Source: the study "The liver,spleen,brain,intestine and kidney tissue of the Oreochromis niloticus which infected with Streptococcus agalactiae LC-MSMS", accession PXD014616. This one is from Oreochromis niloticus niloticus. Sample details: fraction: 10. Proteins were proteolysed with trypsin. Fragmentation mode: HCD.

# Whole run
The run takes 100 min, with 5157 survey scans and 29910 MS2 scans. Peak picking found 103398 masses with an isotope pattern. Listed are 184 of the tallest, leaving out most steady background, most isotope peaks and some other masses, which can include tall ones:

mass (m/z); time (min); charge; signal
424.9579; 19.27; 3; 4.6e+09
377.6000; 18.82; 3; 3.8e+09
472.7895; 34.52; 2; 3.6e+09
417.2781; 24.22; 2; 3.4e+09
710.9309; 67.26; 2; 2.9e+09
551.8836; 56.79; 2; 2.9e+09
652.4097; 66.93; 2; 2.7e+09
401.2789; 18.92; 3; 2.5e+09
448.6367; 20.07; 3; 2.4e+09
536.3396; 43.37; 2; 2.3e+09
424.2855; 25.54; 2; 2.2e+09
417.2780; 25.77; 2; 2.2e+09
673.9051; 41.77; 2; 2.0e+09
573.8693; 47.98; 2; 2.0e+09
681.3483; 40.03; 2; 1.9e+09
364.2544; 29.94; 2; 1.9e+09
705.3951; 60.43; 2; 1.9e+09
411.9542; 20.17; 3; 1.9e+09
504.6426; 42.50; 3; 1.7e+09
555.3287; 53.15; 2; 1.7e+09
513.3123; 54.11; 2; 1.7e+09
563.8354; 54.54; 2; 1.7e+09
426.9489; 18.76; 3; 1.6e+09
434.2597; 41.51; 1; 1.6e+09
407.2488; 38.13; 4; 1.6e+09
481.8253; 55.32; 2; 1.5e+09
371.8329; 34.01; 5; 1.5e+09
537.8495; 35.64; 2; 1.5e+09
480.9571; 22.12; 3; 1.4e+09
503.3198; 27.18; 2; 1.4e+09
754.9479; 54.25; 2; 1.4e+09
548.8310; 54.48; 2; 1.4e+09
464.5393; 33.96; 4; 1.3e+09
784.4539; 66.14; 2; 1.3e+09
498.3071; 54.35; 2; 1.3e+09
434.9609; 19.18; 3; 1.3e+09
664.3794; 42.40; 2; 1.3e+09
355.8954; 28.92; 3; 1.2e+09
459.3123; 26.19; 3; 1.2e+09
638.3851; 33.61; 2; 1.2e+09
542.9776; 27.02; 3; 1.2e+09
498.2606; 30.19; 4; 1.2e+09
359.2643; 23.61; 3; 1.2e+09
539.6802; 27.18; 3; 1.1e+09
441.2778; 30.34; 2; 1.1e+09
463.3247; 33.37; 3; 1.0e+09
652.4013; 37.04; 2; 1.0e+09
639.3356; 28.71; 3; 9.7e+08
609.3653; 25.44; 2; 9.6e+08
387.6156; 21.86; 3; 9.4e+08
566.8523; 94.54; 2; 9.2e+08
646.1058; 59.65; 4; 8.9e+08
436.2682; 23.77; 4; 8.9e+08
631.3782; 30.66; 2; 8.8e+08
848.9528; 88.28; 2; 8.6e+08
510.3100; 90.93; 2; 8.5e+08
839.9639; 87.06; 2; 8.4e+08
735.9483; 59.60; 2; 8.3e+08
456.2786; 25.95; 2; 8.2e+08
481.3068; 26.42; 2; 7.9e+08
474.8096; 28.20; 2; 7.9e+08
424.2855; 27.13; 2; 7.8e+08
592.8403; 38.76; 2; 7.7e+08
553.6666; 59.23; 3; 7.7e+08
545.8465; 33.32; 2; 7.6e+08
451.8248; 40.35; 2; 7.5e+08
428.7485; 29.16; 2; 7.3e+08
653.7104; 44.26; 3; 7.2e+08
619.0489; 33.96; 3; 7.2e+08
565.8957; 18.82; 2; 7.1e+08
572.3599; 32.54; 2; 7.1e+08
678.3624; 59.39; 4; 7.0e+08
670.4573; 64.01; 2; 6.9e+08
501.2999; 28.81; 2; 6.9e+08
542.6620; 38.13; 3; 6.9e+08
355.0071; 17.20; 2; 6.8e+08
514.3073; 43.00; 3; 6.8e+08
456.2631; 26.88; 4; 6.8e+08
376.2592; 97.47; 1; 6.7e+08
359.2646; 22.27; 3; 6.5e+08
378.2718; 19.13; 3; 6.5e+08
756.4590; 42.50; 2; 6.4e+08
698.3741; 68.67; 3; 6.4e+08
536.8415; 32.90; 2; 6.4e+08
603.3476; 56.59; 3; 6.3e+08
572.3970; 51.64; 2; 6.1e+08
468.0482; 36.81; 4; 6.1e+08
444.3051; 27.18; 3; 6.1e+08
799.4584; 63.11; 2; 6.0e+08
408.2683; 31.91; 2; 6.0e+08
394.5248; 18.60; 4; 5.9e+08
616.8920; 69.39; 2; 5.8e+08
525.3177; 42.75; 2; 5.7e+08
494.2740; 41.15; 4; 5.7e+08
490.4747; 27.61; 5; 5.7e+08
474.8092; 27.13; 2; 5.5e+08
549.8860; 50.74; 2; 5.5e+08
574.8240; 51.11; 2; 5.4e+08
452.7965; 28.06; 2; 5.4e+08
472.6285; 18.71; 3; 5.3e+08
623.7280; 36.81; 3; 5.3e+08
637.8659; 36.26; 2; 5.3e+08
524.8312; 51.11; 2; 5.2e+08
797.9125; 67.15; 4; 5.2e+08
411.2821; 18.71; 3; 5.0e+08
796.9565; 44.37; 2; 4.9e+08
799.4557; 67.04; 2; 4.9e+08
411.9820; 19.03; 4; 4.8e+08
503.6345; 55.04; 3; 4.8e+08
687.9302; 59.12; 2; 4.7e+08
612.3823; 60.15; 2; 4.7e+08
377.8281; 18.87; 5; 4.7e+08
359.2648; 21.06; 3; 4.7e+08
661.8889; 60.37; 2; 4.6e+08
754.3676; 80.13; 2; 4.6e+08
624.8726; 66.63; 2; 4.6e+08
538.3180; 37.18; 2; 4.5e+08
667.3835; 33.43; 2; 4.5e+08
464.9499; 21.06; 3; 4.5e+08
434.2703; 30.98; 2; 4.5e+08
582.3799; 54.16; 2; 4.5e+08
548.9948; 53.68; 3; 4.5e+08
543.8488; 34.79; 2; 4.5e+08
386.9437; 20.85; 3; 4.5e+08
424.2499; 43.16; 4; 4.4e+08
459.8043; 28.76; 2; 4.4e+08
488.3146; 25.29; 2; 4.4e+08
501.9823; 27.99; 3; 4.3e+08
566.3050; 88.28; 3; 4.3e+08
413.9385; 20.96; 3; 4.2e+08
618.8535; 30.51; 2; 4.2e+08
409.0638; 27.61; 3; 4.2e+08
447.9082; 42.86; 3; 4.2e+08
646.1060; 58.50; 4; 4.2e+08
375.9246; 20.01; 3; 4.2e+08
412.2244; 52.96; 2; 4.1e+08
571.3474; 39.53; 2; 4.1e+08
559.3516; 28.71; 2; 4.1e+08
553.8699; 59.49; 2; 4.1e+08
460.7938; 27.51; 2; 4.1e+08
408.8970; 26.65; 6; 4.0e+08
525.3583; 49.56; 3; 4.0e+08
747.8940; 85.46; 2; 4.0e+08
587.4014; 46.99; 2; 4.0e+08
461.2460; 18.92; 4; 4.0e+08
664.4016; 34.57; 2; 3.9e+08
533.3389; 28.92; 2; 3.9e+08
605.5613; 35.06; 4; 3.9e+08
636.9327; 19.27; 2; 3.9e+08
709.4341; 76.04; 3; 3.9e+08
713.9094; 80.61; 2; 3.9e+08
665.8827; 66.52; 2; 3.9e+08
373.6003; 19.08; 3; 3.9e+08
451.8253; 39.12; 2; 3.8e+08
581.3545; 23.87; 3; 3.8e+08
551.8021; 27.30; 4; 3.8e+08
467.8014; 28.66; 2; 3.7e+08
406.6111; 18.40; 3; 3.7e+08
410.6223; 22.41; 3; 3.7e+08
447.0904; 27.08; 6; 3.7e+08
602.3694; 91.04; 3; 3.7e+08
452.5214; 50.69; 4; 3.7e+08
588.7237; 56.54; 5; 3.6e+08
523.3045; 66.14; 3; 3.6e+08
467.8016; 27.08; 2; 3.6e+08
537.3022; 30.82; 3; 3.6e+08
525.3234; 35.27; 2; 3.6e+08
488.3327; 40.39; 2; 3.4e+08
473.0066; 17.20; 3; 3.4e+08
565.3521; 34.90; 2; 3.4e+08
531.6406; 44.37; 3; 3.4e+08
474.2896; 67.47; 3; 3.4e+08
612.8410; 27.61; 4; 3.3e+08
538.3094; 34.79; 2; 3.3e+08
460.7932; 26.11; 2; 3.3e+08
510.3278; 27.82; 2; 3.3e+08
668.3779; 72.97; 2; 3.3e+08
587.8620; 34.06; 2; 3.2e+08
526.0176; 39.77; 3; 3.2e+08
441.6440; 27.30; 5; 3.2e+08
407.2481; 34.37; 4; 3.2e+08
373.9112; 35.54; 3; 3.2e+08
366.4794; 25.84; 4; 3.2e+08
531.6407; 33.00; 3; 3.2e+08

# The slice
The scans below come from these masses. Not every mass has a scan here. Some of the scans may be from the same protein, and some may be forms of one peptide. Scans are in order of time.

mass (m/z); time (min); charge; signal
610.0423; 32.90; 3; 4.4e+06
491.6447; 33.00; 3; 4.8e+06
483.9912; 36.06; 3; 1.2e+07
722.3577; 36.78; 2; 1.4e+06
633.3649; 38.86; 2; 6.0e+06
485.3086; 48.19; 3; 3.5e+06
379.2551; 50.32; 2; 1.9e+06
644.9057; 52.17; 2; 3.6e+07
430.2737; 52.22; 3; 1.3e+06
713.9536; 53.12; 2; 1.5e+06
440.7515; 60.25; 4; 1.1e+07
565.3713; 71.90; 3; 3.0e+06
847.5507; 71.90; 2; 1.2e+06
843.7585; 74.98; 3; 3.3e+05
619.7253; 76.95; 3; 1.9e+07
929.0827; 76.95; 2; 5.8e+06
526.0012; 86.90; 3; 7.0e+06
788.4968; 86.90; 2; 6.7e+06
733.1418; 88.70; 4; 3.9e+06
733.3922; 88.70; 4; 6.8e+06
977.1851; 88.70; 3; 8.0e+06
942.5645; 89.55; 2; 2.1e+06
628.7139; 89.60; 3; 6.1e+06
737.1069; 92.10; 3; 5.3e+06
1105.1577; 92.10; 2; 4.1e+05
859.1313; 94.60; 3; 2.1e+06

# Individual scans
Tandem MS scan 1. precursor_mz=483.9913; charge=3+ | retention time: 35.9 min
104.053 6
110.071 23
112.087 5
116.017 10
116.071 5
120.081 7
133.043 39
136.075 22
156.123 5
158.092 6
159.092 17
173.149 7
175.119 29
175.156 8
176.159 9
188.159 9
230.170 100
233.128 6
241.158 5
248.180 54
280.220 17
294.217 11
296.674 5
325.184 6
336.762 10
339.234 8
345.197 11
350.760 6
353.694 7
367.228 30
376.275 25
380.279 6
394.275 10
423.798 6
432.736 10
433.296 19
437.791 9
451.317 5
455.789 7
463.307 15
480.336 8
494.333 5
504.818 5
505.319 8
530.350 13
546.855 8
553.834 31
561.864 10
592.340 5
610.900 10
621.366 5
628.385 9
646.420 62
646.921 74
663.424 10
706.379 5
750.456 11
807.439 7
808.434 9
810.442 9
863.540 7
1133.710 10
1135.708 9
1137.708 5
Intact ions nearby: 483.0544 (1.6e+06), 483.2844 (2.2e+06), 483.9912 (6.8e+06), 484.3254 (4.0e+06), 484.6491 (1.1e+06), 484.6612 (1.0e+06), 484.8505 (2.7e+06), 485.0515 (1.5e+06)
Explained peaks:
| m/z | ion |
|---|---|
| 376.275 | y(1) |
| 463.307 | y(2) |
| 663.424 | y(4) |
| 750.456 | y(5) |
| 863.540 | y(6) |
| 294.217 | b(1)^2 |
| 350.760 | b(2)^2 |
| 394.275 | b(3)^2 |
| 437.791 | b(4)^2 |
| 494.333 | b(5)^2 |
| 230.170 | cleaved tag |
Suggested sequence: (tmt)-K(tmt)LSSLSK(tmt)
ID confidence: strong, 90%
Close rivals: none found
Source protein: Amine oxidase (LOC102077099, A0A669C3A3)

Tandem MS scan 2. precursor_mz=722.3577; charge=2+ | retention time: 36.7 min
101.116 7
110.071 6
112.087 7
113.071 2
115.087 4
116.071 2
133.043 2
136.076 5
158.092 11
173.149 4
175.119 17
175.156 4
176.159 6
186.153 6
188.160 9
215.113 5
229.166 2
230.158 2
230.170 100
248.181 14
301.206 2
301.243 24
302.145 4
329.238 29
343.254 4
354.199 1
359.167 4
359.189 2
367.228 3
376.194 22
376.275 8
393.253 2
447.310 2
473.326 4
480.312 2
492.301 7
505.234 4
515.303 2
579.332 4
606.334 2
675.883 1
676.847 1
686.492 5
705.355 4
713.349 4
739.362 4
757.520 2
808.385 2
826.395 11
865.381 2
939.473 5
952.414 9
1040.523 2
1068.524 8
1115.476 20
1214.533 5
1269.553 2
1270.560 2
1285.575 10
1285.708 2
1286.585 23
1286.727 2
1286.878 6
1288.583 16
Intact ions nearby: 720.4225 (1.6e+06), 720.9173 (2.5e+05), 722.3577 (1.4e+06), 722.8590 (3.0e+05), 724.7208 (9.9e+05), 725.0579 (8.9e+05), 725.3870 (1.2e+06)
Explained peaks:
| m/z | ion |
|---|---|
| 175.119 | y(1) |
| 376.194 | y(4) |
| 505.234 | y(5) |
| 705.355 | y(7) |
| 865.381 | y(8) |
| 952.414 | y(9) |
| 1115.476 | y(10) |
| 329.238 | b(1) |
| 492.301 | b(2) |
| 579.332 | b(3) |
| 739.362 | b(4) |
| 826.395 | b(5) |
| 939.473 | b(6) |
| 1068.524 | b(7) |
| 158.092 | y(1)-NH3 |
| 215.113 | y(2)-NH3 |
| 302.145 | y(3)-NH3 |
| 359.167 | y(4)-NH3 |
| 808.385 | b(5)-H2O |
| 301.243 | a(1) |
| 1040.523 | a(7) |
| 713.349 | prec-H2O^2 |
| 112.087 | imm(R-NH3) |
| 133.043 | imm(C(cam)) |
| 136.076 | imm(Y) |
| 230.170 | cleaved tag |
Suggested sequence: (tmt)-VYSC(cam)SLEGSGR
ID confidence: very strong, 99%
Close rivals: none found
Source protein: ATP-dependent (S)-NAD(P)H-hydrate dehydratase (NAXD, I3KA63)

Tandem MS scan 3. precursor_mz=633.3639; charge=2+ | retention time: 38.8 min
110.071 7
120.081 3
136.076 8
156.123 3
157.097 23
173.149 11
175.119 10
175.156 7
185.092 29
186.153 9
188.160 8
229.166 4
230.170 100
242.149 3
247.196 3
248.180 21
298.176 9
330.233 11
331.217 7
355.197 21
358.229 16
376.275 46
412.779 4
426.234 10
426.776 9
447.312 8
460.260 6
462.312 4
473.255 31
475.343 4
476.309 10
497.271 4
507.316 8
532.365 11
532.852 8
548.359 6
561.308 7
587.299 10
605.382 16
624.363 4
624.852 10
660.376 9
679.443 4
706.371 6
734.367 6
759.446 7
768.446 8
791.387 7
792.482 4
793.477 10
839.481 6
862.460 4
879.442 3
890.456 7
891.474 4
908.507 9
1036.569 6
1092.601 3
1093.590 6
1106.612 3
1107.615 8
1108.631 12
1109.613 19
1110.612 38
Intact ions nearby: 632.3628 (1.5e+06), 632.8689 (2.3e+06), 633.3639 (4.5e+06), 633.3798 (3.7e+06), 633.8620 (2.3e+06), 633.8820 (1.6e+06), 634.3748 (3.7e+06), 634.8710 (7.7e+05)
Explained peaks:
| m/z | ion |
|---|---|
| 376.275 | y(1) |
| 475.343 | y(2) |
| 532.365 | y(3) |
| 793.477 | y(5) |
| 473.255 | b(3) |
| 587.299 | b(4) |
| 734.367 | b(5) |
| 791.387 | b(6) |
| 890.456 | b(7) |
| 706.371 | a(5) |
| 862.460 | a(7) |
| 624.363 | prec-H2O^2 |
| 624.852 | prec-NH3^2 |
| 120.081 | imm(F) |
| 230.170 | cleaved tag |
Suggested sequence: (tmt)-GGENFGVK(tmt)
ID confidence: weak, 40%
Close rivals: (tmt)-GGENFVGK(tmt) - very weak, 30%
The order of two neighbouring residues is in doubt.

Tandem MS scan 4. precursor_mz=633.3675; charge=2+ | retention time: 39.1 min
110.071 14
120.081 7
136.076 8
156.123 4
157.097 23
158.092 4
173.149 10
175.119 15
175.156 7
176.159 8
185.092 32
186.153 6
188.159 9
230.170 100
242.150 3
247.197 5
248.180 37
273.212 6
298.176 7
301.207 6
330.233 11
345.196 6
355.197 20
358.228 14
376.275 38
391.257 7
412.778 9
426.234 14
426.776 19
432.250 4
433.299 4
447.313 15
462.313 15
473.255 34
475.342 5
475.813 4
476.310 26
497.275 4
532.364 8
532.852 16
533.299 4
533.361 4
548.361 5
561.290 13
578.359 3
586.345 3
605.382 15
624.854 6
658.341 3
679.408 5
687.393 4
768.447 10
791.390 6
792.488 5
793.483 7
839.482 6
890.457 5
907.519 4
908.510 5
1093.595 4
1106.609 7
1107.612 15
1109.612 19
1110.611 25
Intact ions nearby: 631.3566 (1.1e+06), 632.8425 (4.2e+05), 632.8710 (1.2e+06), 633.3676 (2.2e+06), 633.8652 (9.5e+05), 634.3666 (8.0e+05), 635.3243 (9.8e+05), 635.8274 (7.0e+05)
Explained peaks:
| m/z | ion |
|---|---|
| 376.275 | y(1) |
| 447.313 | y(2) |
| 578.359 | y(3) |
| 679.408 | y(4) |
| 792.488 | y(5) |
| 907.519 | y(6) |
| 358.228 | b(1) |
| 473.255 | b(2) |
| 586.345 | b(3) |
| 687.393 | b(4) |
| 330.233 | a(1) |
| 230.170 | cleaved tag |
Suggested sequence: (tmt)-QDITMAK(tmt) with an M+1 precursor
ID confidence: strong, 90%
Close rivals: none found

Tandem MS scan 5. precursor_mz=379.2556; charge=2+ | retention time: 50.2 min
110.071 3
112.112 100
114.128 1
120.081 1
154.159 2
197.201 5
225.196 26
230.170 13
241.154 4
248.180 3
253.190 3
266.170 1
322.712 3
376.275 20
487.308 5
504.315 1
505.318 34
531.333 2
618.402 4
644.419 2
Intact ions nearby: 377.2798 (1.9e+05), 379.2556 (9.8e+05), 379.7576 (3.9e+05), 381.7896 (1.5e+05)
Explained peaks: no ion series assigned
Suggested sequence: unassigned

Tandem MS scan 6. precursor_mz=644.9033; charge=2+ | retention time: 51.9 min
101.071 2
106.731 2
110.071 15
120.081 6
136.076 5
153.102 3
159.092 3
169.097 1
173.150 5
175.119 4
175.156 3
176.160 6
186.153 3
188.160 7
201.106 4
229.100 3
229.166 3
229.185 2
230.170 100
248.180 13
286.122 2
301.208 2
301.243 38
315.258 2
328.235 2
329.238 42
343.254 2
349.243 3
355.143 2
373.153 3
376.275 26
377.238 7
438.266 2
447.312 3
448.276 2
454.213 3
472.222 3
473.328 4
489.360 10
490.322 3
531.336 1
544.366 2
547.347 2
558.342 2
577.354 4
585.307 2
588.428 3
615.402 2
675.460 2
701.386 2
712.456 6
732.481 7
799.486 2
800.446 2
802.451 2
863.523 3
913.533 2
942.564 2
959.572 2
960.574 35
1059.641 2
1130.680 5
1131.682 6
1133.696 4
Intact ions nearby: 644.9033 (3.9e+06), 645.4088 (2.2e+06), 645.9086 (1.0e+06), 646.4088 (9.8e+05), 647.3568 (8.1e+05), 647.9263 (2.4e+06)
Explained peaks:
| m/z | ion |
|---|---|
| 376.275 | y(1) |
| 489.360 | y(2) |
| 588.428 | y(3) |
| 675.460 | y(4) |
| 732.481 | y(5) |
| 863.523 | y(6) |
| 960.574 | y(7) |
| 329.238 | b(1) |
| 701.386 | b(5) |
| 800.446 | b(6) |
| 913.533 | b(7) |
| 942.564 | y(7)-H2O |
| 301.243 | a(1) |
| 286.122 | internal-PMG |
| 373.153 | internal-PMGS |
| 472.222 | internal-PMGSV |
| 585.307 | internal-PMGSVI |
| 230.170 | cleaved tag |
Suggested sequence: (tmt)-VPMGSVIK(tmt)
ID confidence: very strong, 99%
Close rivals: none found
Source protein: Amine oxidase (LOC102077099, A0A669C3A3)

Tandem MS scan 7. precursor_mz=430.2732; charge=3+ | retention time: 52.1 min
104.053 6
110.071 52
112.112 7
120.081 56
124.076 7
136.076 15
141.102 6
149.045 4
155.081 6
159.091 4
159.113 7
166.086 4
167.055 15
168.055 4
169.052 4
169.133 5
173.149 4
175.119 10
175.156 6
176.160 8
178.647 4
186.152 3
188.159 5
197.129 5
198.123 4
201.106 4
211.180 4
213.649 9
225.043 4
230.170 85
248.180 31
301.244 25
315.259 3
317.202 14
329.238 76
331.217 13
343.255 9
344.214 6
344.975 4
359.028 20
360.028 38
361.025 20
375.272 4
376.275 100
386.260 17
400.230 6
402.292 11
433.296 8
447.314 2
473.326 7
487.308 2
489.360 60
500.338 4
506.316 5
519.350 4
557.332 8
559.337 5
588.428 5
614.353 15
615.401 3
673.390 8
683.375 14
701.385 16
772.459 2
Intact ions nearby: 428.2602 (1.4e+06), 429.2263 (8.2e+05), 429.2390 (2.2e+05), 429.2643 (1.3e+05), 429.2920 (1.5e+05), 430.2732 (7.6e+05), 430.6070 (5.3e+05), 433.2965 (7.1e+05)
The same neutral mass as scan 6, in a different charge state and at about the same time. Shared peaks include that scan's b(1), b(5), y(1), y(2) and y(3).
Explained peaks:
| m/z | ion |
|---|---|
| 376.275 | y(1) |
| 489.360 | y(2) |
| 588.428 | y(3) |
| 329.238 | b(1) |
| 557.332 | b(3) |
| 614.353 | b(4) |
| 701.385 | b(5) |
| 683.375 | b(5)-H2O |
| 301.244 | a(1) |
| 673.390 | a(5) |
| 104.053 | imm(M) |
| 230.170 | cleaved tag |
Suggested sequence: (tmt)-VPMGSVIK(tmt)
ID confidence: very strong, 99%
Close rivals: none found
Source protein: Amine oxidase (LOC102077099, A0A669C3A3)

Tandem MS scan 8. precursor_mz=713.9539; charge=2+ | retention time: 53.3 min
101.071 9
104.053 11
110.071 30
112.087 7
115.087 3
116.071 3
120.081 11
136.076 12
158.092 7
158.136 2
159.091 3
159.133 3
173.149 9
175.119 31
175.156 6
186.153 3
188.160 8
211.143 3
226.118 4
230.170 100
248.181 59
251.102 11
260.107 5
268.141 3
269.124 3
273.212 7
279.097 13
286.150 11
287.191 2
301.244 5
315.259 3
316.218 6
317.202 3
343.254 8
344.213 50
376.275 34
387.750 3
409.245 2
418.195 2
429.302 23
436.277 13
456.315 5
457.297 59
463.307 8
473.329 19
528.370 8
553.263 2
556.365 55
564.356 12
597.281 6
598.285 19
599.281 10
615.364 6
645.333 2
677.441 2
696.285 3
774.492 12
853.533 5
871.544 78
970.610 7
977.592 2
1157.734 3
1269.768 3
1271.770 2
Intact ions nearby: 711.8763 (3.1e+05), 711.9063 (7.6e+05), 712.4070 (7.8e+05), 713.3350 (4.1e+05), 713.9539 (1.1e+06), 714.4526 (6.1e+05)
Explained peaks:
| m/z | ion |
|---|---|
| 376.275 | y(1) |
| 463.307 | y(2) |
| 564.356 | y(3) |
| 677.441 | y(4) |
| 774.492 | y(5) |
| 387.750 | y(5)^2 |
| 871.544 | y(6) |
| 436.277 | y(6)^2 |
| 970.610 | y(7) |
| 344.213 | b(1) |
| 457.297 | b(2) |
| 556.365 | b(3) |
| 853.533 | y(6)-H2O |
| 316.218 | a(1) |
| 429.302 | a(2) |
| 528.370 | a(3) |
| 211.143 | internal-PL |
| 409.245 | internal-PPLT |
| 230.170 | cleaved tag |
Suggested sequence: (tmt)-NIVPPLTSK(tmt)
ID confidence: very strong, 99%
Close rivals: none found
Source protein: ATP-dependent (S)-NAD(P)H-hydrate dehydratase (NAXD, I3KA63)

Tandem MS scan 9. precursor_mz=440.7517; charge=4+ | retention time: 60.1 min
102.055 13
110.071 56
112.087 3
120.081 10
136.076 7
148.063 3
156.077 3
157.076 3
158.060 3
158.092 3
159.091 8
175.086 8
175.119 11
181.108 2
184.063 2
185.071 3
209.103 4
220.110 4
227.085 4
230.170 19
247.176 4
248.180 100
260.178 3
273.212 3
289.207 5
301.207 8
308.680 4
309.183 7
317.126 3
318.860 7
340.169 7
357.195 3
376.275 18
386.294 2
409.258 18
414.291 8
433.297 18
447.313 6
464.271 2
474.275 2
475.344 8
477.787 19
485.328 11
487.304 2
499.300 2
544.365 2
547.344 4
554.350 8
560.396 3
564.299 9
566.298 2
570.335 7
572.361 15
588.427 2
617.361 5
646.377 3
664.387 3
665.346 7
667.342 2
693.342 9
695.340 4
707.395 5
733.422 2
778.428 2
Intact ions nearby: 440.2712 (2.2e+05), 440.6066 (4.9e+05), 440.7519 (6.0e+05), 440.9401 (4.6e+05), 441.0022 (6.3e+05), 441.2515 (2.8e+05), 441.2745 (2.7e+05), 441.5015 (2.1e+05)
Explained peaks: no ion series assigned
Suggested sequence: none found

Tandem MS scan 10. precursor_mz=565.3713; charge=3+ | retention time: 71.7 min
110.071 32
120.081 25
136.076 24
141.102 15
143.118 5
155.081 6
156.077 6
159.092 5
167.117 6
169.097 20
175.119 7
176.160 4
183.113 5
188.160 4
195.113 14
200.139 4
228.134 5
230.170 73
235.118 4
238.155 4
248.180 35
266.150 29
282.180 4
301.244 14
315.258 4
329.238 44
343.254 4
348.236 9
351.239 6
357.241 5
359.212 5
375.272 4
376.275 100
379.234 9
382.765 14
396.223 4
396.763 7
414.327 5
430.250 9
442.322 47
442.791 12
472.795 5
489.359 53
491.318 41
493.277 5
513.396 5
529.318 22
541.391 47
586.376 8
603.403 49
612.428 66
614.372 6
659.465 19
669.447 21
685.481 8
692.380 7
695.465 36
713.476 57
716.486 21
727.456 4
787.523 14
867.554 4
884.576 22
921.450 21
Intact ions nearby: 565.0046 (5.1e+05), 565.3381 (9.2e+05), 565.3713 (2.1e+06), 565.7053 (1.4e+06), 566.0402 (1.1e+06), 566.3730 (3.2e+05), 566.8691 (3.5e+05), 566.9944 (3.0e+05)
Explained peaks:
| m/z | ion |
|---|---|
| 376.275 | y(1) |
| 489.359 | y(2) |
| 603.403 | y(3) |
| 716.486 | y(4) |
| 787.523 | y(5) |
| 884.576 | y(6) |
| 442.791 | y(6)^2 |
| 491.318 | y(7)^2 |
| 329.238 | b(1) |
| 442.322 | b(2) |
| 541.391 | b(3) |
| 612.428 | b(4) |
| 713.476 | b(5) |
| 586.376 | y(3)-NH3 |
| 867.554 | y(6)-NH3 |
| 695.465 | b(5)-H2O |
| 301.244 | a(1) |
| 414.327 | a(2) |
| 513.396 | a(3) |
| 685.481 | a(5) |
| 141.102 | internal-PA-CO |
| 167.117 | internal-PP-CO |
| 169.097 | internal-PA |
| 195.113 | internal-PP |
| 200.139 | internal-LN-CO |
| 228.134 | internal-LN |
| 266.150 | internal-PPA |
| 282.180 | internal-PAL |
| 379.234 | internal-PPAL |
| 396.223 | internal-PALN |
| 493.277 | internal-PPALN |
| 230.170 | cleaved tag |
Suggested sequence: (tmt)-VIVATPPALNLK(tmt)
ID confidence: very strong, 99%
Close rivals: none found
Source protein: Amine oxidase (LOC102077099, A0A669C3A3)

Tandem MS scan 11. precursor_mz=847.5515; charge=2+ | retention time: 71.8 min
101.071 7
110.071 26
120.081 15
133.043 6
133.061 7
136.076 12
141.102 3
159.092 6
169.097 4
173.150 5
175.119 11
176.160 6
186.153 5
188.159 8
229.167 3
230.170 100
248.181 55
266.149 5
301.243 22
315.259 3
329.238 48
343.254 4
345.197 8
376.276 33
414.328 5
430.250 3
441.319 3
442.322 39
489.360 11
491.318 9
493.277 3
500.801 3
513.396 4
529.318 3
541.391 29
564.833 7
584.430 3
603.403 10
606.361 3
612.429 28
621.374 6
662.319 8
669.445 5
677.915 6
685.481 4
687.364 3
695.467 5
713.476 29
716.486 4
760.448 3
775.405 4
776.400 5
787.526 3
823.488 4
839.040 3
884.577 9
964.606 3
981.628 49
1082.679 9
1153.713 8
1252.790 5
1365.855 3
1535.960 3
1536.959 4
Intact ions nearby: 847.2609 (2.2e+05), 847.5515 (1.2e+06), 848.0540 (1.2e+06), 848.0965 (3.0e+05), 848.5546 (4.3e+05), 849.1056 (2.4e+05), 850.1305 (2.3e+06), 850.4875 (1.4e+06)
The same neutral mass as scan 10, in a different charge state and at about the same time. Shared peaks include scan 10's b(5), y(1), y(2), y(3), y(4), y(5), y(6) and y(7)^2.
Explained peaks:
| m/z | ion |
|---|---|
| 376.276 | y(1) |
| 489.360 | y(2) |
| 603.403 | y(3) |
| 716.486 | y(4) |
| 787.526 | y(5) |
| 884.577 | y(6) |
| 981.628 | y(7) |
| 491.318 | y(7)^2 |
| 1082.679 | y(8) |
| 1153.713 | y(9) |
| 1252.790 | y(10) |
| 1365.855 | y(11) |
| 329.238 | b(1) |
| 442.322 | b(2) |
| 541.391 | b(3) |
| 612.429 | b(4) |
| 713.476 | b(5) |
| 964.606 | y(7)-NH3 |
| 695.467 | b(5)-H2O |
| 301.243 | a(1) |
| 414.328 | a(2) |
| 513.396 | a(3) |
| 584.430 | a(4) |
| 685.481 | a(5) |
| 839.040 | prec-NH3^2 |
| 141.102 | internal-PA-CO |
| 169.097 | internal-PA |
| 266.149 | internal-PPA |
| 493.277 | internal-PPALN |
| 606.361 | internal-PPALNL |
| 230.170 | cleaved tag |
Suggested sequence: (tmt)-VIVATPPALNLK(tmt)
ID confidence: very strong, 99%
Close rivals: none found
Source protein: Amine oxidase (LOC102077099, A0A669C3A3)

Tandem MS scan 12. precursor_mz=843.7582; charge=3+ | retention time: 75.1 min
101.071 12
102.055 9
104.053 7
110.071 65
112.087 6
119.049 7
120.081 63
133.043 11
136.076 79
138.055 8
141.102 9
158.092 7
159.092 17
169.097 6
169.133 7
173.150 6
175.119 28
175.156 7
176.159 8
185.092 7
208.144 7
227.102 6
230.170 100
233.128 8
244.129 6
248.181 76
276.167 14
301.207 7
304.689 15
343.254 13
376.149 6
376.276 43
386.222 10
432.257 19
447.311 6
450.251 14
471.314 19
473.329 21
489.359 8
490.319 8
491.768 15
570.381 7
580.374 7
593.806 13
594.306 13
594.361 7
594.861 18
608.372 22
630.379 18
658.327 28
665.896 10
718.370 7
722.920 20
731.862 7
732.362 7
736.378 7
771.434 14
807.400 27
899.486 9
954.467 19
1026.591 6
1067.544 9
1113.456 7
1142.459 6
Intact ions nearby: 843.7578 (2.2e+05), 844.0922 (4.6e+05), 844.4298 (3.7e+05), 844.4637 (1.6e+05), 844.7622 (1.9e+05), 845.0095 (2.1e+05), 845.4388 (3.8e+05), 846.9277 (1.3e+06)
Explained peaks:
| m/z | ion |
|---|---|
| 175.119 | y(1) |
| 432.257 | y(4) |
| 807.400 | y(7) |
| 954.467 | y(8) |
| 1067.544 | y(9) |
| 343.254 | b(1) |
| 471.314 | b(2) |
| 608.372 | b(3) |
| 304.689 | b(3)^2 |
| 771.434 | b(4) |
| 386.222 | b(4)^2 |
| 899.486 | b(5) |
| 450.251 | b(5)^2 |
| 593.806 | b(8)^2 |
| 658.327 | b(9)^2 |
| 731.862 | b(10)^2 |
| 158.092 | y(1)-NH3 |
| 491.768 | b(6)-H2O^2 |
| 580.374 | a(3) |
| 376.149 | internal-PYD |
| 101.071 | imm(Q) |
| 102.055 | imm(E) |
| 110.071 | imm(H) |
| 112.087 | imm(R-NH3) |
| 120.081 | imm(F) |
| 136.076 | imm(Y) |
| 230.170 | cleaved tag |
| 594.306 | b(8)^2 M+1 |
| 732.362 | b(10)^2 M+1 |
Suggested sequence: (tmt)-IQHYQTGEEFIFPYDLGSR
ID confidence: very strong, 99%
Close rivals: none found
Source protein: Palmitoyltransferase (ZDHHC6, I3KH45)

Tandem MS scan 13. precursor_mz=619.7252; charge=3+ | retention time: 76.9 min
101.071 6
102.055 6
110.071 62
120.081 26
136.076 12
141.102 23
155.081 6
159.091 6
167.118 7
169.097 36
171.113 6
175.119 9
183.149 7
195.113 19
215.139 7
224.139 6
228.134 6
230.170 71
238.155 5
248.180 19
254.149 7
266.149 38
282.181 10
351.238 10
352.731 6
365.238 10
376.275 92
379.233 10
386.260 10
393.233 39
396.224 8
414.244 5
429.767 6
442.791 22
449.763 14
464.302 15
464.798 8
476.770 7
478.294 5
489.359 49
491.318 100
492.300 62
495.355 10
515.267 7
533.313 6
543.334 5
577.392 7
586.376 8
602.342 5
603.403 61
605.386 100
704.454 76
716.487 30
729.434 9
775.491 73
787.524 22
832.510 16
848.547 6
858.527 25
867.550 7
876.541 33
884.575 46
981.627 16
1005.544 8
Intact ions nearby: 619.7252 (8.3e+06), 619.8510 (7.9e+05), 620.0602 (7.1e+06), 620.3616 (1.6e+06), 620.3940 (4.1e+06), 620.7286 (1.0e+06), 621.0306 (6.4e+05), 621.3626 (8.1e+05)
Relative to scan 10, the neutral mass is about 163.06 Da heavier. The peaks in common include that scan's y(1), y(2), y(3), y(4), y(5), y(6), y(6)^2 and y(7)^2. Shifted by that mass: scan 10's b(1) to 492.300 (b(2) here), b(2) to 605.386 (b(3) here), b(3) to 704.454 (b(4) here), b(4) to 775.491 (b(5) here), b(5) to 876.541 (b(6) here).
Explained peaks:
| m/z | ion |
|---|---|
| 376.275 | y(1) |
| 489.359 | y(2) |
| 603.403 | y(3) |
| 716.487 | y(4) |
| 787.524 | y(5) |
| 884.575 | y(6) |
| 442.791 | y(6)^2 |
| 981.627 | y(7) |
| 491.318 | y(7)^2 |
| 393.233 | b(1) |
| 492.300 | b(2) |
| 605.386 | b(3) |
| 704.454 | b(4) |
| 775.491 | b(5) |
| 876.541 | b(6) |
| 586.376 | y(3)-NH3 |
| 867.550 | y(6)-NH3 |
| 858.527 | b(6)-H2O |
| 365.238 | a(1) |
| 464.302 | a(2) |
| 577.392 | a(3) |
| 848.547 | a(6) |
| 141.102 | internal-PA-CO |
| 167.118 | internal-PP-CO |
| 169.097 | internal-PA |
| 171.113 | internal-VA |
| 195.113 | internal-PP |
| 228.134 | internal-LN |
| 266.149 | internal-PPA |
| 282.181 | internal-PAL |
| 379.233 | internal-PPAL |
| 396.224 | internal-PALN |
| 136.076 | imm(Y) |
| 230.170 | cleaved tag |
Suggested sequence: (tmt)-YVIVATPPALNLK(tmt)
ID confidence: very strong, 99%
Close rivals: none found
Source protein: Amine oxidase (LOC102077099, A0A669C3A3)

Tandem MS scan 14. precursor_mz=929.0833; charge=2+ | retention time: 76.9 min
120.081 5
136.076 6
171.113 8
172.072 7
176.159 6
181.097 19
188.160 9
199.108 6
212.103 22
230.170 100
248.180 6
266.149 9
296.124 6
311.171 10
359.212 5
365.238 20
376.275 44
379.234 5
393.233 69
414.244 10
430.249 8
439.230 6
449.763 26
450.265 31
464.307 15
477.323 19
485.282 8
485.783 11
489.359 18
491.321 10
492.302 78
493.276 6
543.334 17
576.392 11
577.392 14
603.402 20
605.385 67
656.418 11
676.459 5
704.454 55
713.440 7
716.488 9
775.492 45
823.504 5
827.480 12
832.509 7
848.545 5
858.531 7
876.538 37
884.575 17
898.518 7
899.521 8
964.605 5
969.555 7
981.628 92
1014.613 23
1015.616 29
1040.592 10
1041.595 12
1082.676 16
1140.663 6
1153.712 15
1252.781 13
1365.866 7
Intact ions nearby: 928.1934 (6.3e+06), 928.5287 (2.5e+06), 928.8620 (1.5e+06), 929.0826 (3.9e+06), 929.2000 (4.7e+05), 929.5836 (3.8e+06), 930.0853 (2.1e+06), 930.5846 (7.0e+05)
The same neutral mass as scan 13, at another charge and at about the same time. Recurring here: that scan's b(6), y(1), y(2), y(3), y(4), y(6), y(7) and y(7)^2.
Explained peaks:
| m/z | ion |
|---|---|
| 376.275 | y(1) |
| 489.359 | y(2) |
| 603.402 | y(3) |
| 716.488 | y(4) |
| 884.575 | y(6) |
| 981.628 | y(7) |
| 491.321 | y(7)^2 |
| 1082.676 | y(8) |
| 1153.712 | y(9) |
| 1252.781 | y(10) |
| 1365.866 | y(11) |
| 393.233 | b(1) |
| 492.302 | b(2) |
| 605.385 | b(3) |
| 704.454 | b(4) |
| 775.492 | b(5) |
| 876.538 | b(6) |
| 964.605 | y(7)-NH3 |
| 858.531 | b(6)-H2O |
| 365.238 | a(1) |
| 464.307 | a(2) |
| 577.392 | a(3) |
| 676.459 | a(4) |
| 848.545 | a(6) |
| 171.113 | internal-VA |
| 181.097 | internal-TP-H2O |
| 199.108 | internal-TP |
| 266.149 | internal-PPA |
| 379.234 | internal-PPAL |
| 493.276 | internal-PPALN |
| 136.076 | imm(Y) |
| 230.170 | cleaved tag |
Suggested sequence: (tmt)-YVIVATPPALNLK(tmt)
ID confidence: very strong, 99%
Close rivals: none found
Source protein: Amine oxidase (LOC102077099, A0A669C3A3)

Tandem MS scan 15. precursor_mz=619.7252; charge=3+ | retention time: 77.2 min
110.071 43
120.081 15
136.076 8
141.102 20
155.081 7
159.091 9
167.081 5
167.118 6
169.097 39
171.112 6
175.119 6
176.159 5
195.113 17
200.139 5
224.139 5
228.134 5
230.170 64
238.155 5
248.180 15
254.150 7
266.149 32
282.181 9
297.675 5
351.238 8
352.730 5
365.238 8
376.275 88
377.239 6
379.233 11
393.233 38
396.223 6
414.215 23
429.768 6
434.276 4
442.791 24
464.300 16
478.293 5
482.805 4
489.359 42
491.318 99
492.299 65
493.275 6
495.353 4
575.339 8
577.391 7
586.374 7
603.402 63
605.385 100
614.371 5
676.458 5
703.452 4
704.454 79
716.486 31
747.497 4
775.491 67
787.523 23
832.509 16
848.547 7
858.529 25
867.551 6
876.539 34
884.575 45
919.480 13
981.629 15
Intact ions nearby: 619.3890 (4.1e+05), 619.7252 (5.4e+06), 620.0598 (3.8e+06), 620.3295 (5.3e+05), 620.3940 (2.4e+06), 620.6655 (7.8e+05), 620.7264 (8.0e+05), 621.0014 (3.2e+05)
Same precursor as scan 13 and at about the same time. Recurring here: that scan's y(2), y(3), y(4), y(5), y(6), y(6)^2, y(7) and y(7)^2.
Explained peaks:
| m/z | ion |
|---|---|
| 376.275 | y(1) |
| 489.359 | y(2) |
| 603.402 | y(3) |
| 716.486 | y(4) |
| 787.523 | y(5) |
| 884.575 | y(6) |
| 442.791 | y(6)^2 |
| 981.629 | y(7) |
| 491.318 | y(7)^2 |
| 393.233 | b(1) |
| 492.299 | b(2) |
| 605.385 | b(3) |
| 704.454 | b(4) |
| 775.491 | b(5) |
| 876.539 | b(6) |
| 586.374 | y(3)-NH3 |
| 867.551 | y(6)-NH3 |
| 434.276 | y(6)-NH3^2 |
| 482.805 | y(7)-NH3^2 |
| 858.529 | b(6)-H2O |
| 365.238 | a(1) |
| 577.391 | a(3) |
| 676.458 | a(4) |
| 747.497 | a(5) |
| 848.547 | a(6) |
| 141.102 | internal-PA-CO |
| 167.118 | internal-PP-CO |
| 169.097 | internal-PA |
| 171.112 | internal-VA |
| 195.113 | internal-PP |
| 200.139 | internal-LN-CO |
| 228.134 | internal-LN |
| 266.149 | internal-PPA |
| 282.181 | internal-PAL |
| 379.233 | internal-PPAL |
| 396.223 | internal-PALN |
| 493.275 | internal-PPALN |
| 136.076 | imm(Y) |
| 230.170 | cleaved tag |
Suggested sequence: (tmt)-YVIVATPPALNLK(tmt)
ID confidence: very strong, 99%
Close rivals: none found
Source protein: Amine oxidase (LOC102077099, A0A669C3A3)

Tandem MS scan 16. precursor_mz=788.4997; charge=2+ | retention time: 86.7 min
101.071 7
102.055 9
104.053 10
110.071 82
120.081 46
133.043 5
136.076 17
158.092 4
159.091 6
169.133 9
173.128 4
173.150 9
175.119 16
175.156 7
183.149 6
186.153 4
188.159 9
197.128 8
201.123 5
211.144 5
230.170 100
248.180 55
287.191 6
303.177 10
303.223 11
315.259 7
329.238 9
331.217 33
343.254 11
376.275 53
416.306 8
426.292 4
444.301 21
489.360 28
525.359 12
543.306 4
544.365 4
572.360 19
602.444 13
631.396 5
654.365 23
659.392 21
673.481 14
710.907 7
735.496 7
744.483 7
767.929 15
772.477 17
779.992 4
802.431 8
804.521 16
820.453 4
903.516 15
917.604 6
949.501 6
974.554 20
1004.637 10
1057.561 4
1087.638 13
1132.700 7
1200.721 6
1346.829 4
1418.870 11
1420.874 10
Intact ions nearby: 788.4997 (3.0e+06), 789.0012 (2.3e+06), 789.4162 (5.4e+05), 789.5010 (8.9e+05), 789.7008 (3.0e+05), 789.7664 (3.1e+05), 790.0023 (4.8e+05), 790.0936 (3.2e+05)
Explained peaks:
| m/z | ion |
|---|---|
| 376.275 | y(1) |
| 489.360 | y(2) |
| 602.444 | y(3) |
| 673.481 | y(4) |
| 804.521 | y(5) |
| 917.604 | y(6) |
| 1004.637 | y(7) |
| 1132.700 | y(8) |
| 331.217 | b(1) |
| 444.301 | b(2) |
| 572.360 | b(3) |
| 659.392 | b(4) |
| 772.477 | b(5) |
| 903.516 | b(6) |
| 974.554 | b(7) |
| 1087.638 | b(8) |
| 1200.721 | b(9) |
| 426.292 | b(2)-H2O |
| 303.223 | a(1) |
| 416.306 | a(2) |
| 544.365 | a(3) |
| 631.396 | a(4) |
| 744.483 | a(5) |
| 779.992 | prec-NH3^2 |
| 101.071 | imm(Q) |
| 104.053 | imm(M) |
| 230.170 | cleaved tag |
Suggested sequence: (tmt)-TIQSIMAIIK(tmt)
ID confidence: very strong, 99%
Close rivals: none found
Source protein: Guanine nucleotide-binding protein G(i) subunit alpha-2 (GNAI2, A0A669BFV8)

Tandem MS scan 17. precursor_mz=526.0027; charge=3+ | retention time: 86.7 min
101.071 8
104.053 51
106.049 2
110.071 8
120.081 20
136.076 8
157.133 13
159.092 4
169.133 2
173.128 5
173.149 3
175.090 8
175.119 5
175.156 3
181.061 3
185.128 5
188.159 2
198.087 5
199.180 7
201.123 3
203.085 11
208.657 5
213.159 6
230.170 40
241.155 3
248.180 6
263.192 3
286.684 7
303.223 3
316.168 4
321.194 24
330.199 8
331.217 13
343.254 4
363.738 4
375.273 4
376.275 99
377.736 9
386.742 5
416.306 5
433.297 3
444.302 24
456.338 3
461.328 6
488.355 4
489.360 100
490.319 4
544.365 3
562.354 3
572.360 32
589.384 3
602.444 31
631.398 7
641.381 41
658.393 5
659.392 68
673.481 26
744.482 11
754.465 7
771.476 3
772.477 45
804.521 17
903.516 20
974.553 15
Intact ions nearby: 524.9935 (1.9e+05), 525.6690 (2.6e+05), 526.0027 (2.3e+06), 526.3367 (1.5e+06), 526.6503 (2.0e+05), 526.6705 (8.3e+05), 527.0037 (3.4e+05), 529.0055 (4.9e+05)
The same neutral mass as scan 16, at another charge and at about the same time. Recurring here: that scan's b(5), b(6), b(7), y(1), y(2), y(3), y(4) and y(5).
Explained peaks:
| m/z | ion |
|---|---|
| 376.275 | y(1) |
| 489.360 | y(2) |
| 602.444 | y(3) |
| 673.481 | y(4) |
| 804.521 | y(5) |
| 331.217 | b(1) |
| 444.302 | b(2) |
| 572.360 | b(3) |
| 659.392 | b(4) |
| 772.477 | b(5) |
| 903.516 | b(6) |
| 974.553 | b(7) |
| 641.381 | b(4)-H2O |
| 754.465 | b(5)-H2O |
| 303.223 | a(1) |
| 416.306 | a(2) |
| 544.365 | a(3) |
| 631.398 | a(4) |
| 744.482 | a(5) |
| 157.133 | internal-AI-CO |
| 173.128 | internal-SI-CO |
| 175.090 | internal-MA-CO |
| 185.128 | internal-AI |
| 201.123 | internal-SI |
| 203.085 | internal-MA |
| 316.168 | internal-IMA |
| 101.071 | imm(Q) |
| 104.053 | imm(M) |
| 230.170 | cleaved tag |
Suggested sequence: (tmt)-TIQSIMAIIK(tmt)
ID confidence: very strong, 99%
Close rivals: none found
Source protein: Guanine nucleotide-binding protein G(i) subunit alpha-2 (GNAI2, A0A669BFV8)

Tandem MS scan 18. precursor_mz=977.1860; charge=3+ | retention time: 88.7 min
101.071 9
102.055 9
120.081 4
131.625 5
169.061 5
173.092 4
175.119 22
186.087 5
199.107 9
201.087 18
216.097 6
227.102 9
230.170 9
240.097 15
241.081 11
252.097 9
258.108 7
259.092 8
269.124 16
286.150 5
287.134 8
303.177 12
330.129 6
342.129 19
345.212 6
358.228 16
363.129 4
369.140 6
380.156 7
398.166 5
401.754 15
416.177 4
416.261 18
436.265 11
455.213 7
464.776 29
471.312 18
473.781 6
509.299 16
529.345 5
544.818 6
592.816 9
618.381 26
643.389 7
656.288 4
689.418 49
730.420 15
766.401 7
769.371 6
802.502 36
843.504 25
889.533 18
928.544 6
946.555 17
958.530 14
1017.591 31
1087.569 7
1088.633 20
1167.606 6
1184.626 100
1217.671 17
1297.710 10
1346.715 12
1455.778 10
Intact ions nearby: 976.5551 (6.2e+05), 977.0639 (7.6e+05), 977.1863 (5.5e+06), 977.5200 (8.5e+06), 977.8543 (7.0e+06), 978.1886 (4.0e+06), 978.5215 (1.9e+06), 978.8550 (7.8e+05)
Explained peaks:
| m/z | ion |
|---|---|
| 175.119 | y(1) |
| 303.177 | y(2) |
| 416.261 | y(3) |
| 529.345 | y(4) |
| 643.389 | y(5) |
| 730.420 | y(6) |
| 843.504 | y(7) |
| 958.530 | y(8) |
| 1087.569 | y(9) |
| 1184.626 | y(10) |
| 592.816 | y(10)^2 |
| 1297.710 | y(11) |
| 1455.778 | y(13) |
| 358.228 | b(1) |
| 471.312 | b(2) |
| 618.381 | b(3) |
| 689.418 | b(4) |
| 802.502 | b(5) |
| 889.533 | b(6) |
| 946.555 | b(7) |
| 1017.591 | b(8) |
| 1088.633 | b(9) |
| 1217.671 | b(10) |
| 1346.715 | b(11) |
| 286.150 | y(2)-NH3 |
| 1167.606 | y(10)-NH3 |
| 928.544 | b(7)-H2O |
| 173.092 | internal-AE-CO |
| 186.087 | internal-QG |
| 199.107 | internal-PE-CO |
| 201.087 | internal-AE |
| 216.097 | internal-SGA |
| 227.102 | internal-PE |
| 240.097 | internal-EQ-H2O |
| 241.081 | internal-EE-H2O |
| 258.108 | internal-EQ |
| 259.092 | internal-EE |
| 269.124 | internal-QGT-H2O |
| 287.134 | internal-QGT |
| 330.129 | internal-AEE |
| 342.129 | internal-PED |
| 416.177 | internal-EQGT |
| 455.213 | internal-LPED |
| 656.288 | internal-PEDLSN |
| 101.071 | imm(Q) |
| 102.055 | imm(E) |
| 120.081 | imm(F) |
| 230.170 | cleaved tag |
Suggested sequence: (tmt)-QLFALSGAAEEQGTLPEDLSNIIQR
ID confidence: very strong, 99%
Close rivals: none found
Source protein: Guanine nucleotide-binding protein G(i) subunit alpha-2 (GNAI2, A0A669BFV8)

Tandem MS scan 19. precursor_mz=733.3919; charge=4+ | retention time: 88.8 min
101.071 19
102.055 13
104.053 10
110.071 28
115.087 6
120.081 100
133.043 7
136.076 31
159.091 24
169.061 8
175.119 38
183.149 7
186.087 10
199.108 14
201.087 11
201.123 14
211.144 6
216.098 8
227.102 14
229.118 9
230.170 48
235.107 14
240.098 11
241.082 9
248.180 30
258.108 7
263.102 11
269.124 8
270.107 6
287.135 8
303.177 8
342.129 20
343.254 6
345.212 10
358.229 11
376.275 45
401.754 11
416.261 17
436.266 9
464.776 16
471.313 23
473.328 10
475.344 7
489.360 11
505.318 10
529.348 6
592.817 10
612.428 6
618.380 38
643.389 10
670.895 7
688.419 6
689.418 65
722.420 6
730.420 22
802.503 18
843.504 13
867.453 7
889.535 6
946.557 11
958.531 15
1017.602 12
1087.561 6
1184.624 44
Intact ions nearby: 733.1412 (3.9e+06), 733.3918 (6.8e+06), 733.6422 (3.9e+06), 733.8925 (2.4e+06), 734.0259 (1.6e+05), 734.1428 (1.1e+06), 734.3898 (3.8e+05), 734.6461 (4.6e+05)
Explained peaks:
| m/z | ion |
|---|---|
| 175.119 | y(1) |
| 303.177 | y(2) |
| 416.261 | y(3) |
| 529.348 | y(4) |
| 643.389 | y(5) |
| 730.420 | y(6) |
| 843.504 | y(7) |
| 958.531 | y(8) |
| 1184.624 | y(10) |
| 592.817 | y(10)^2 |
| 358.229 | b(1) |
| 471.313 | b(2) |
| 618.380 | b(3) |
| 689.418 | b(4) |
| 802.503 | b(5) |
| 889.535 | b(6) |
| 946.557 | b(7) |
| 1017.602 | b(8) |
| 183.149 | internal-LP-CO |
| 186.087 | internal-QG |
| 199.108 | internal-PE-CO |
| 201.087 | internal-AE |
| 201.123 | internal-LS |
| 211.144 | internal-LP |
| 216.098 | internal-SGA |
| 227.102 | internal-PE |
| 229.118 | internal-DL |
| 240.098 | internal-EQ-H2O |
| 258.108 | internal-EQ |
| 269.124 | internal-QGT-H2O |
| 287.135 | internal-QGT |
| 342.129 | internal-PED |
| 101.071 | imm(Q) |
| 102.055 | imm(E) |
| 120.081 | imm(F) |
| 230.170 | cleaved tag |
Suggested sequence: (tmt)-QLFALSGAAEEQGTLPEDLSNIIQR with an M+1 precursor
ID confidence: very strong, 98%
Close rivals: none found
Source protein: Guanine nucleotide-binding protein G(i) subunit alpha-2 (GNAI2, A0A669BFV8)

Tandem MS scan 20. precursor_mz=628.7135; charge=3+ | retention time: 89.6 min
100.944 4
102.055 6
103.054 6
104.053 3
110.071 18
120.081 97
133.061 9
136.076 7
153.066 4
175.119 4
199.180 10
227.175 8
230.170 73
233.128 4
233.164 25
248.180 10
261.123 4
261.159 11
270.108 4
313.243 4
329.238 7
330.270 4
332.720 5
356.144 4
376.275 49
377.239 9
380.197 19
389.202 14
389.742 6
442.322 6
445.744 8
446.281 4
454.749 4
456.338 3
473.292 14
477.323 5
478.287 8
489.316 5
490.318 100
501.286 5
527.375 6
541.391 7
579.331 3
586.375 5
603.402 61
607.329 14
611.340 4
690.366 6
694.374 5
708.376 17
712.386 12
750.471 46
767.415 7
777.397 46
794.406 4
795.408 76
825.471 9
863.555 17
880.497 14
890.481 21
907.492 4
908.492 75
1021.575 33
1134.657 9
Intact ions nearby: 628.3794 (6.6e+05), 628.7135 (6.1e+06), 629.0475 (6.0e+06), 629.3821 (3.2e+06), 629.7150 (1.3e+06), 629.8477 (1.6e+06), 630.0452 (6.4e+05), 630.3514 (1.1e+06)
Explained peaks:
| m/z | ion |
|---|---|
| 376.275 | y(1) |
| 490.318 | y(2) |
| 603.402 | y(3) |
| 750.471 | y(4) |
| 863.555 | y(5) |
| 377.239 | b(1) |
| 478.287 | b(2) |
| 607.329 | b(3) |
| 708.376 | b(4) |
| 795.408 | b(5) |
| 908.492 | b(6) |
| 1021.575 | b(7) |
| 1134.657 | b(8) |
| 473.292 | y(2)-NH3 |
| 586.375 | y(3)-NH3 |
| 690.366 | b(4)-H2O |
| 777.397 | b(5)-H2O |
| 890.481 | b(6)-H2O |
| 579.331 | a(3) |
| 767.415 | a(5) |
| 880.497 | a(6) |
| 199.180 | internal-II-CO |
| 227.175 | internal-II |
| 233.164 | internal-LF-CO |
| 261.159 | internal-LF |
| 102.055 | imm(E) |
| 120.081 | imm(F) |
| 230.170 | cleaved tag |
Suggested sequence: (tmt)-FTETSIILFLNK(tmt)
ID confidence: very strong, 99%
Close rivals: none found
Source protein: Guanine nucleotide-binding protein G(i) subunit alpha-2 (GNAI2, A0A669BFV8)

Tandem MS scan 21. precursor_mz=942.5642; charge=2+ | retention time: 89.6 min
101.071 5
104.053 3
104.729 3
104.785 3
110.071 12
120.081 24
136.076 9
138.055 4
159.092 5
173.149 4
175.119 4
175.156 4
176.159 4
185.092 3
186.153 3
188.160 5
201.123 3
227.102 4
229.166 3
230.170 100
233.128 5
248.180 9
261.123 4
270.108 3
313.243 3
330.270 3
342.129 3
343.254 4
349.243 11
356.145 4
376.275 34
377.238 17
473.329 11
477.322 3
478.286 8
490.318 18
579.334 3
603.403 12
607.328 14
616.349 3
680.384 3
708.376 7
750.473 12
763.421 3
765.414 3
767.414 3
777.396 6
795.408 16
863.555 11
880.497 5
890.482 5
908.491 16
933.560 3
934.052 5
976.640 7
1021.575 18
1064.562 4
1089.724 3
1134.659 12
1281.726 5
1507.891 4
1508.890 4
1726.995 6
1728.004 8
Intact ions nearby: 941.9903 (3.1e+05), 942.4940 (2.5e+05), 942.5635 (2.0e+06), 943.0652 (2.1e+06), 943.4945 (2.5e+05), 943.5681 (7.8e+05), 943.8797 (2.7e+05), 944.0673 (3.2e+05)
The same neutral mass as scan 20, at another charge and at about the same time. Shared peaks include that scan's b(6), b(7), b(8), y(1), y(2), y(3), y(4) and y(5).
Explained peaks:
| m/z | ion |
|---|---|
| 376.275 | y(1) |
| 490.318 | y(2) |
| 603.403 | y(3) |
| 750.473 | y(4) |
| 863.555 | y(5) |
| 976.640 | y(6) |
| 1089.724 | y(7) |
| 1507.891 | y(11) |
| 377.238 | b(1) |
| 478.286 | b(2) |
| 607.328 | b(3) |
| 708.376 | b(4) |
| 795.408 | b(5) |
| 908.491 | b(6) |
| 1021.575 | b(7) |
| 1134.659 | b(8) |
| 1281.726 | b(9) |
| 777.396 | b(5)-H2O |
| 890.482 | b(6)-H2O |
| 349.243 | a(1) |
| 579.334 | a(3) |
| 680.384 | a(4) |
| 767.414 | a(5) |
| 880.497 | a(6) |
| 933.560 | prec-H2O^2 |
| 934.052 | prec-NH3^2 |
| 201.123 | internal-SI |
| 120.081 | imm(F) |
| 230.170 | cleaved tag |
| 1508.890 | y(11) M+1 |
Suggested sequence: (tmt)-FTETSIILFLNK(tmt)
ID confidence: very strong, 99%
Close rivals: none found
Source protein: Guanine nucleotide-binding protein G(i) subunit alpha-2 (GNAI2, A0A669BFV8)

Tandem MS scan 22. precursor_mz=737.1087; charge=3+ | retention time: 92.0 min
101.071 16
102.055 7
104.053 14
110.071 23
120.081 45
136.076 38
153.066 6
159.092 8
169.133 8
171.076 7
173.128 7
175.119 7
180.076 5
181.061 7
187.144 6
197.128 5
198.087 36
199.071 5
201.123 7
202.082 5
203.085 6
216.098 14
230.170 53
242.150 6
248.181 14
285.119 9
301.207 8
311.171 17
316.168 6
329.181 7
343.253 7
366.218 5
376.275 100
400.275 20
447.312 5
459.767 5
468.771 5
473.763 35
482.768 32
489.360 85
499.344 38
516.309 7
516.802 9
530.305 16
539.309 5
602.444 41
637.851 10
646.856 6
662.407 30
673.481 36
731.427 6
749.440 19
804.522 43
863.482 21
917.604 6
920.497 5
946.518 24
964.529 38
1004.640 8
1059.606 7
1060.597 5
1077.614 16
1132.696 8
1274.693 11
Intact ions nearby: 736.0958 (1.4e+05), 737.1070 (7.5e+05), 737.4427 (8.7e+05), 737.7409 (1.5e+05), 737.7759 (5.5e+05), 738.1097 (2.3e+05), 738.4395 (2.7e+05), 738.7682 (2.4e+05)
Against scan 17, the neutral mass is about 633.32 Da heavier. The peaks in common include scan 17's y(1), y(2), y(3), y(4) and y(5). Moved by the same mass: that scan's b(1) to 964.529 (b(7) here), b(2) to 1077.614 (b(8) here).
Explained peaks:
| m/z | ion |
|---|---|
| 376.275 | y(1) |
| 489.360 | y(2) |
| 602.444 | y(3) |
| 673.481 | y(4) |
| 804.522 | y(5) |
| 917.604 | y(6) |
| 1004.640 | y(7) |
| 1132.696 | y(8) |
| 301.207 | b(1) |
| 400.275 | b(2) |
| 499.344 | b(3) |
| 662.407 | b(4) |
| 749.440 | b(5) |
| 863.482 | b(6) |
| 964.529 | b(7) |
| 1077.614 | b(8) |
| 946.518 | b(7)-H2O |
| 1059.606 | b(8)-H2O |
| 1060.597 | b(8)-NH3 |
| 1274.693 | b(10)-H2O |
| 731.427 | prec-NH3^3 |
| 173.128 | internal-SI-CO |
| 198.087 | internal-NT-H2O |
| 201.123 | internal-SI |
| 202.082 | internal-SN |
| 203.085 | internal-MA |
| 216.098 | internal-NT |
| 242.150 | internal-IQ |
| 311.171 | internal-NTI-H2O |
| 316.168 | internal-IMA |
| 329.181 | internal-NTI |
| 101.071 | imm(Q) |
| 104.053 | imm(M) |
| 136.076 | imm(Y) |
| 230.170 | cleaved tag |
Suggested sequence: (tmt)-AVVYSNTIQSIMAIIK(tmt)
ID confidence: very strong, 99%
Close rivals: none found
Source protein: Guanine nucleotide-binding protein G(i) subunit alpha-2 (GNAI2, A0A669BFV8)

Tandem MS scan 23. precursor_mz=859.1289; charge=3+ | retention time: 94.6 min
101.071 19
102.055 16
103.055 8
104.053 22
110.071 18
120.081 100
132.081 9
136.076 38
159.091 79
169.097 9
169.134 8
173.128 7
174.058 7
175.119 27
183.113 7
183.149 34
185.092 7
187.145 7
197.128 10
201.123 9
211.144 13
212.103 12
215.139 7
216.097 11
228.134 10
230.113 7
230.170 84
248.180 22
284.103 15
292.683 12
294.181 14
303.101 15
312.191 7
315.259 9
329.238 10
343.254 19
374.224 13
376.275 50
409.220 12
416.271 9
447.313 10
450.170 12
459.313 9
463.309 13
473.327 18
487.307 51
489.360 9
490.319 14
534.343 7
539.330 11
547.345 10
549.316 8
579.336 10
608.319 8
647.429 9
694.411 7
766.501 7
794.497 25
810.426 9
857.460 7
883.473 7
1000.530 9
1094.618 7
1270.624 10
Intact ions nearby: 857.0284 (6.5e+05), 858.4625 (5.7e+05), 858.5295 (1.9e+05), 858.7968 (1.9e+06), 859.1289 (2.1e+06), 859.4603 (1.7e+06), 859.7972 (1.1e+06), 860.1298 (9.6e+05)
Explained peaks:
| m/z | ion |
|---|---|
| 175.119 | y(1) |
| 549.316 | y(4) |
| 810.426 | y(6) |
| 1270.624 | y(10) |
| 374.224 | b(2) |
| 487.307 | b(3) |
| 794.497 | b(6) |
| 1094.618 | b(8) |
| 459.313 | a(3) |
| 766.501 | a(6) |
| 294.181 | internal-PIT-H2O |
| 312.191 | internal-PIT |
| 608.319 | internal-PPIWN |
| 104.053 | imm(M) |
| 120.081 | imm(F) |
| 159.091 | imm(W) |
| 230.170 | cleaved tag |
Suggested sequence: (tmt)-GSLPPIWNPITLMDFNNLFR with an M+1 precursor
ID confidence: strong, 90%
Close rivals: none found
Source protein: Amine oxidase (LOC102077099, A0A669C3A3)

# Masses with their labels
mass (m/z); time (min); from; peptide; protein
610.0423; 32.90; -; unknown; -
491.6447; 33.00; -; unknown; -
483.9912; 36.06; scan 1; (tmt)-K(tmt)LSSLSK(tmt); Amine oxidase (A0A669C3A3)
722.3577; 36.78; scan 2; (tmt)-VYSC(cam)SLEGSGR; NAXD
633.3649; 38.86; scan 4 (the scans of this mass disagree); (tmt)-QDITMAK(tmt) with an M+1 precursor; -
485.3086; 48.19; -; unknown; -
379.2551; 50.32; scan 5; unknown; -
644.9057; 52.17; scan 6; (tmt)-VPMGSVIK(tmt); Amine oxidase (A0A669C3A3)
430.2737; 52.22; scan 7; (tmt)-VPMGSVIK(tmt); Amine oxidase (A0A669C3A3)
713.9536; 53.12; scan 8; (tmt)-NIVPPLTSK(tmt); NAXD
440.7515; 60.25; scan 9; unknown; -
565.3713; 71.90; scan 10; (tmt)-VIVATPPALNLK(tmt); Amine oxidase (A0A669C3A3)
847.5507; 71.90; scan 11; (tmt)-VIVATPPALNLK(tmt); Amine oxidase (A0A669C3A3)
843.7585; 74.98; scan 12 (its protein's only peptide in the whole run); (tmt)-IQHYQTGEEFIFPYDLGSR; ZDHHC6 (rests on one peptide)
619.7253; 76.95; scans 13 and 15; (tmt)-YVIVATPPALNLK(tmt); Amine oxidase (A0A669C3A3)
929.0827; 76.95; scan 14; (tmt)-YVIVATPPALNLK(tmt); Amine oxidase (A0A669C3A3)
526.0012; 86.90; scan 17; (tmt)-TIQSIMAIIK(tmt); GNAI2
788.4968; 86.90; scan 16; (tmt)-TIQSIMAIIK(tmt); GNAI2
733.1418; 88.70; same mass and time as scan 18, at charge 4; (tmt)-QLFALSGAAEEQGTLPEDLSNIIQR; GNAI2
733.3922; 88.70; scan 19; (tmt)-QLFALSGAAEEQGTLPEDLSNIIQR with an M+1 precursor; GNAI2
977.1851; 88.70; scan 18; (tmt)-QLFALSGAAEEQGTLPEDLSNIIQR; GNAI2
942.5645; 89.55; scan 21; (tmt)-FTETSIILFLNK(tmt); GNAI2
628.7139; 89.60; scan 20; (tmt)-FTETSIILFLNK(tmt); GNAI2
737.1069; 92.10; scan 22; (tmt)-AVVYSNTIQSIMAIIK(tmt); GNAI2
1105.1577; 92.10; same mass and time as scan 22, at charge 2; (tmt)-AVVYSNTIQSIMAIIK(tmt); GNAI2
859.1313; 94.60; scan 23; (tmt)-GSLPPIWNPITLMDFNNLFR with an M+1 precursor; Amine oxidase (A0A669C3A3)

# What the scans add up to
- Scans 1, 6, 7, 10, 11, 13, 14, 15 and 23: 5 peptides of Amine oxidase (LOC102077099, A0A669C3A3). These scans cover residues 98-117, 256-268, 286-293 and 348-354 of its 535 residues.
- Scans 2 and 8: 2 peptides of ATP-dependent (S)-NAD(P)H-hydrate dehydratase (NAXD, I3KA63). These scans cover residues 113-121 and 312-322 of its 402 residues.
- Scans 16, 17, 18, 19, 20, 21 and 22: 4 peptides of Guanine nucleotide-binding protein G(i) subunit alpha-2 (GNAI2, A0A669BFV8). These scans cover residues 83-98, 118-142 and 272-283 of its 367 residues.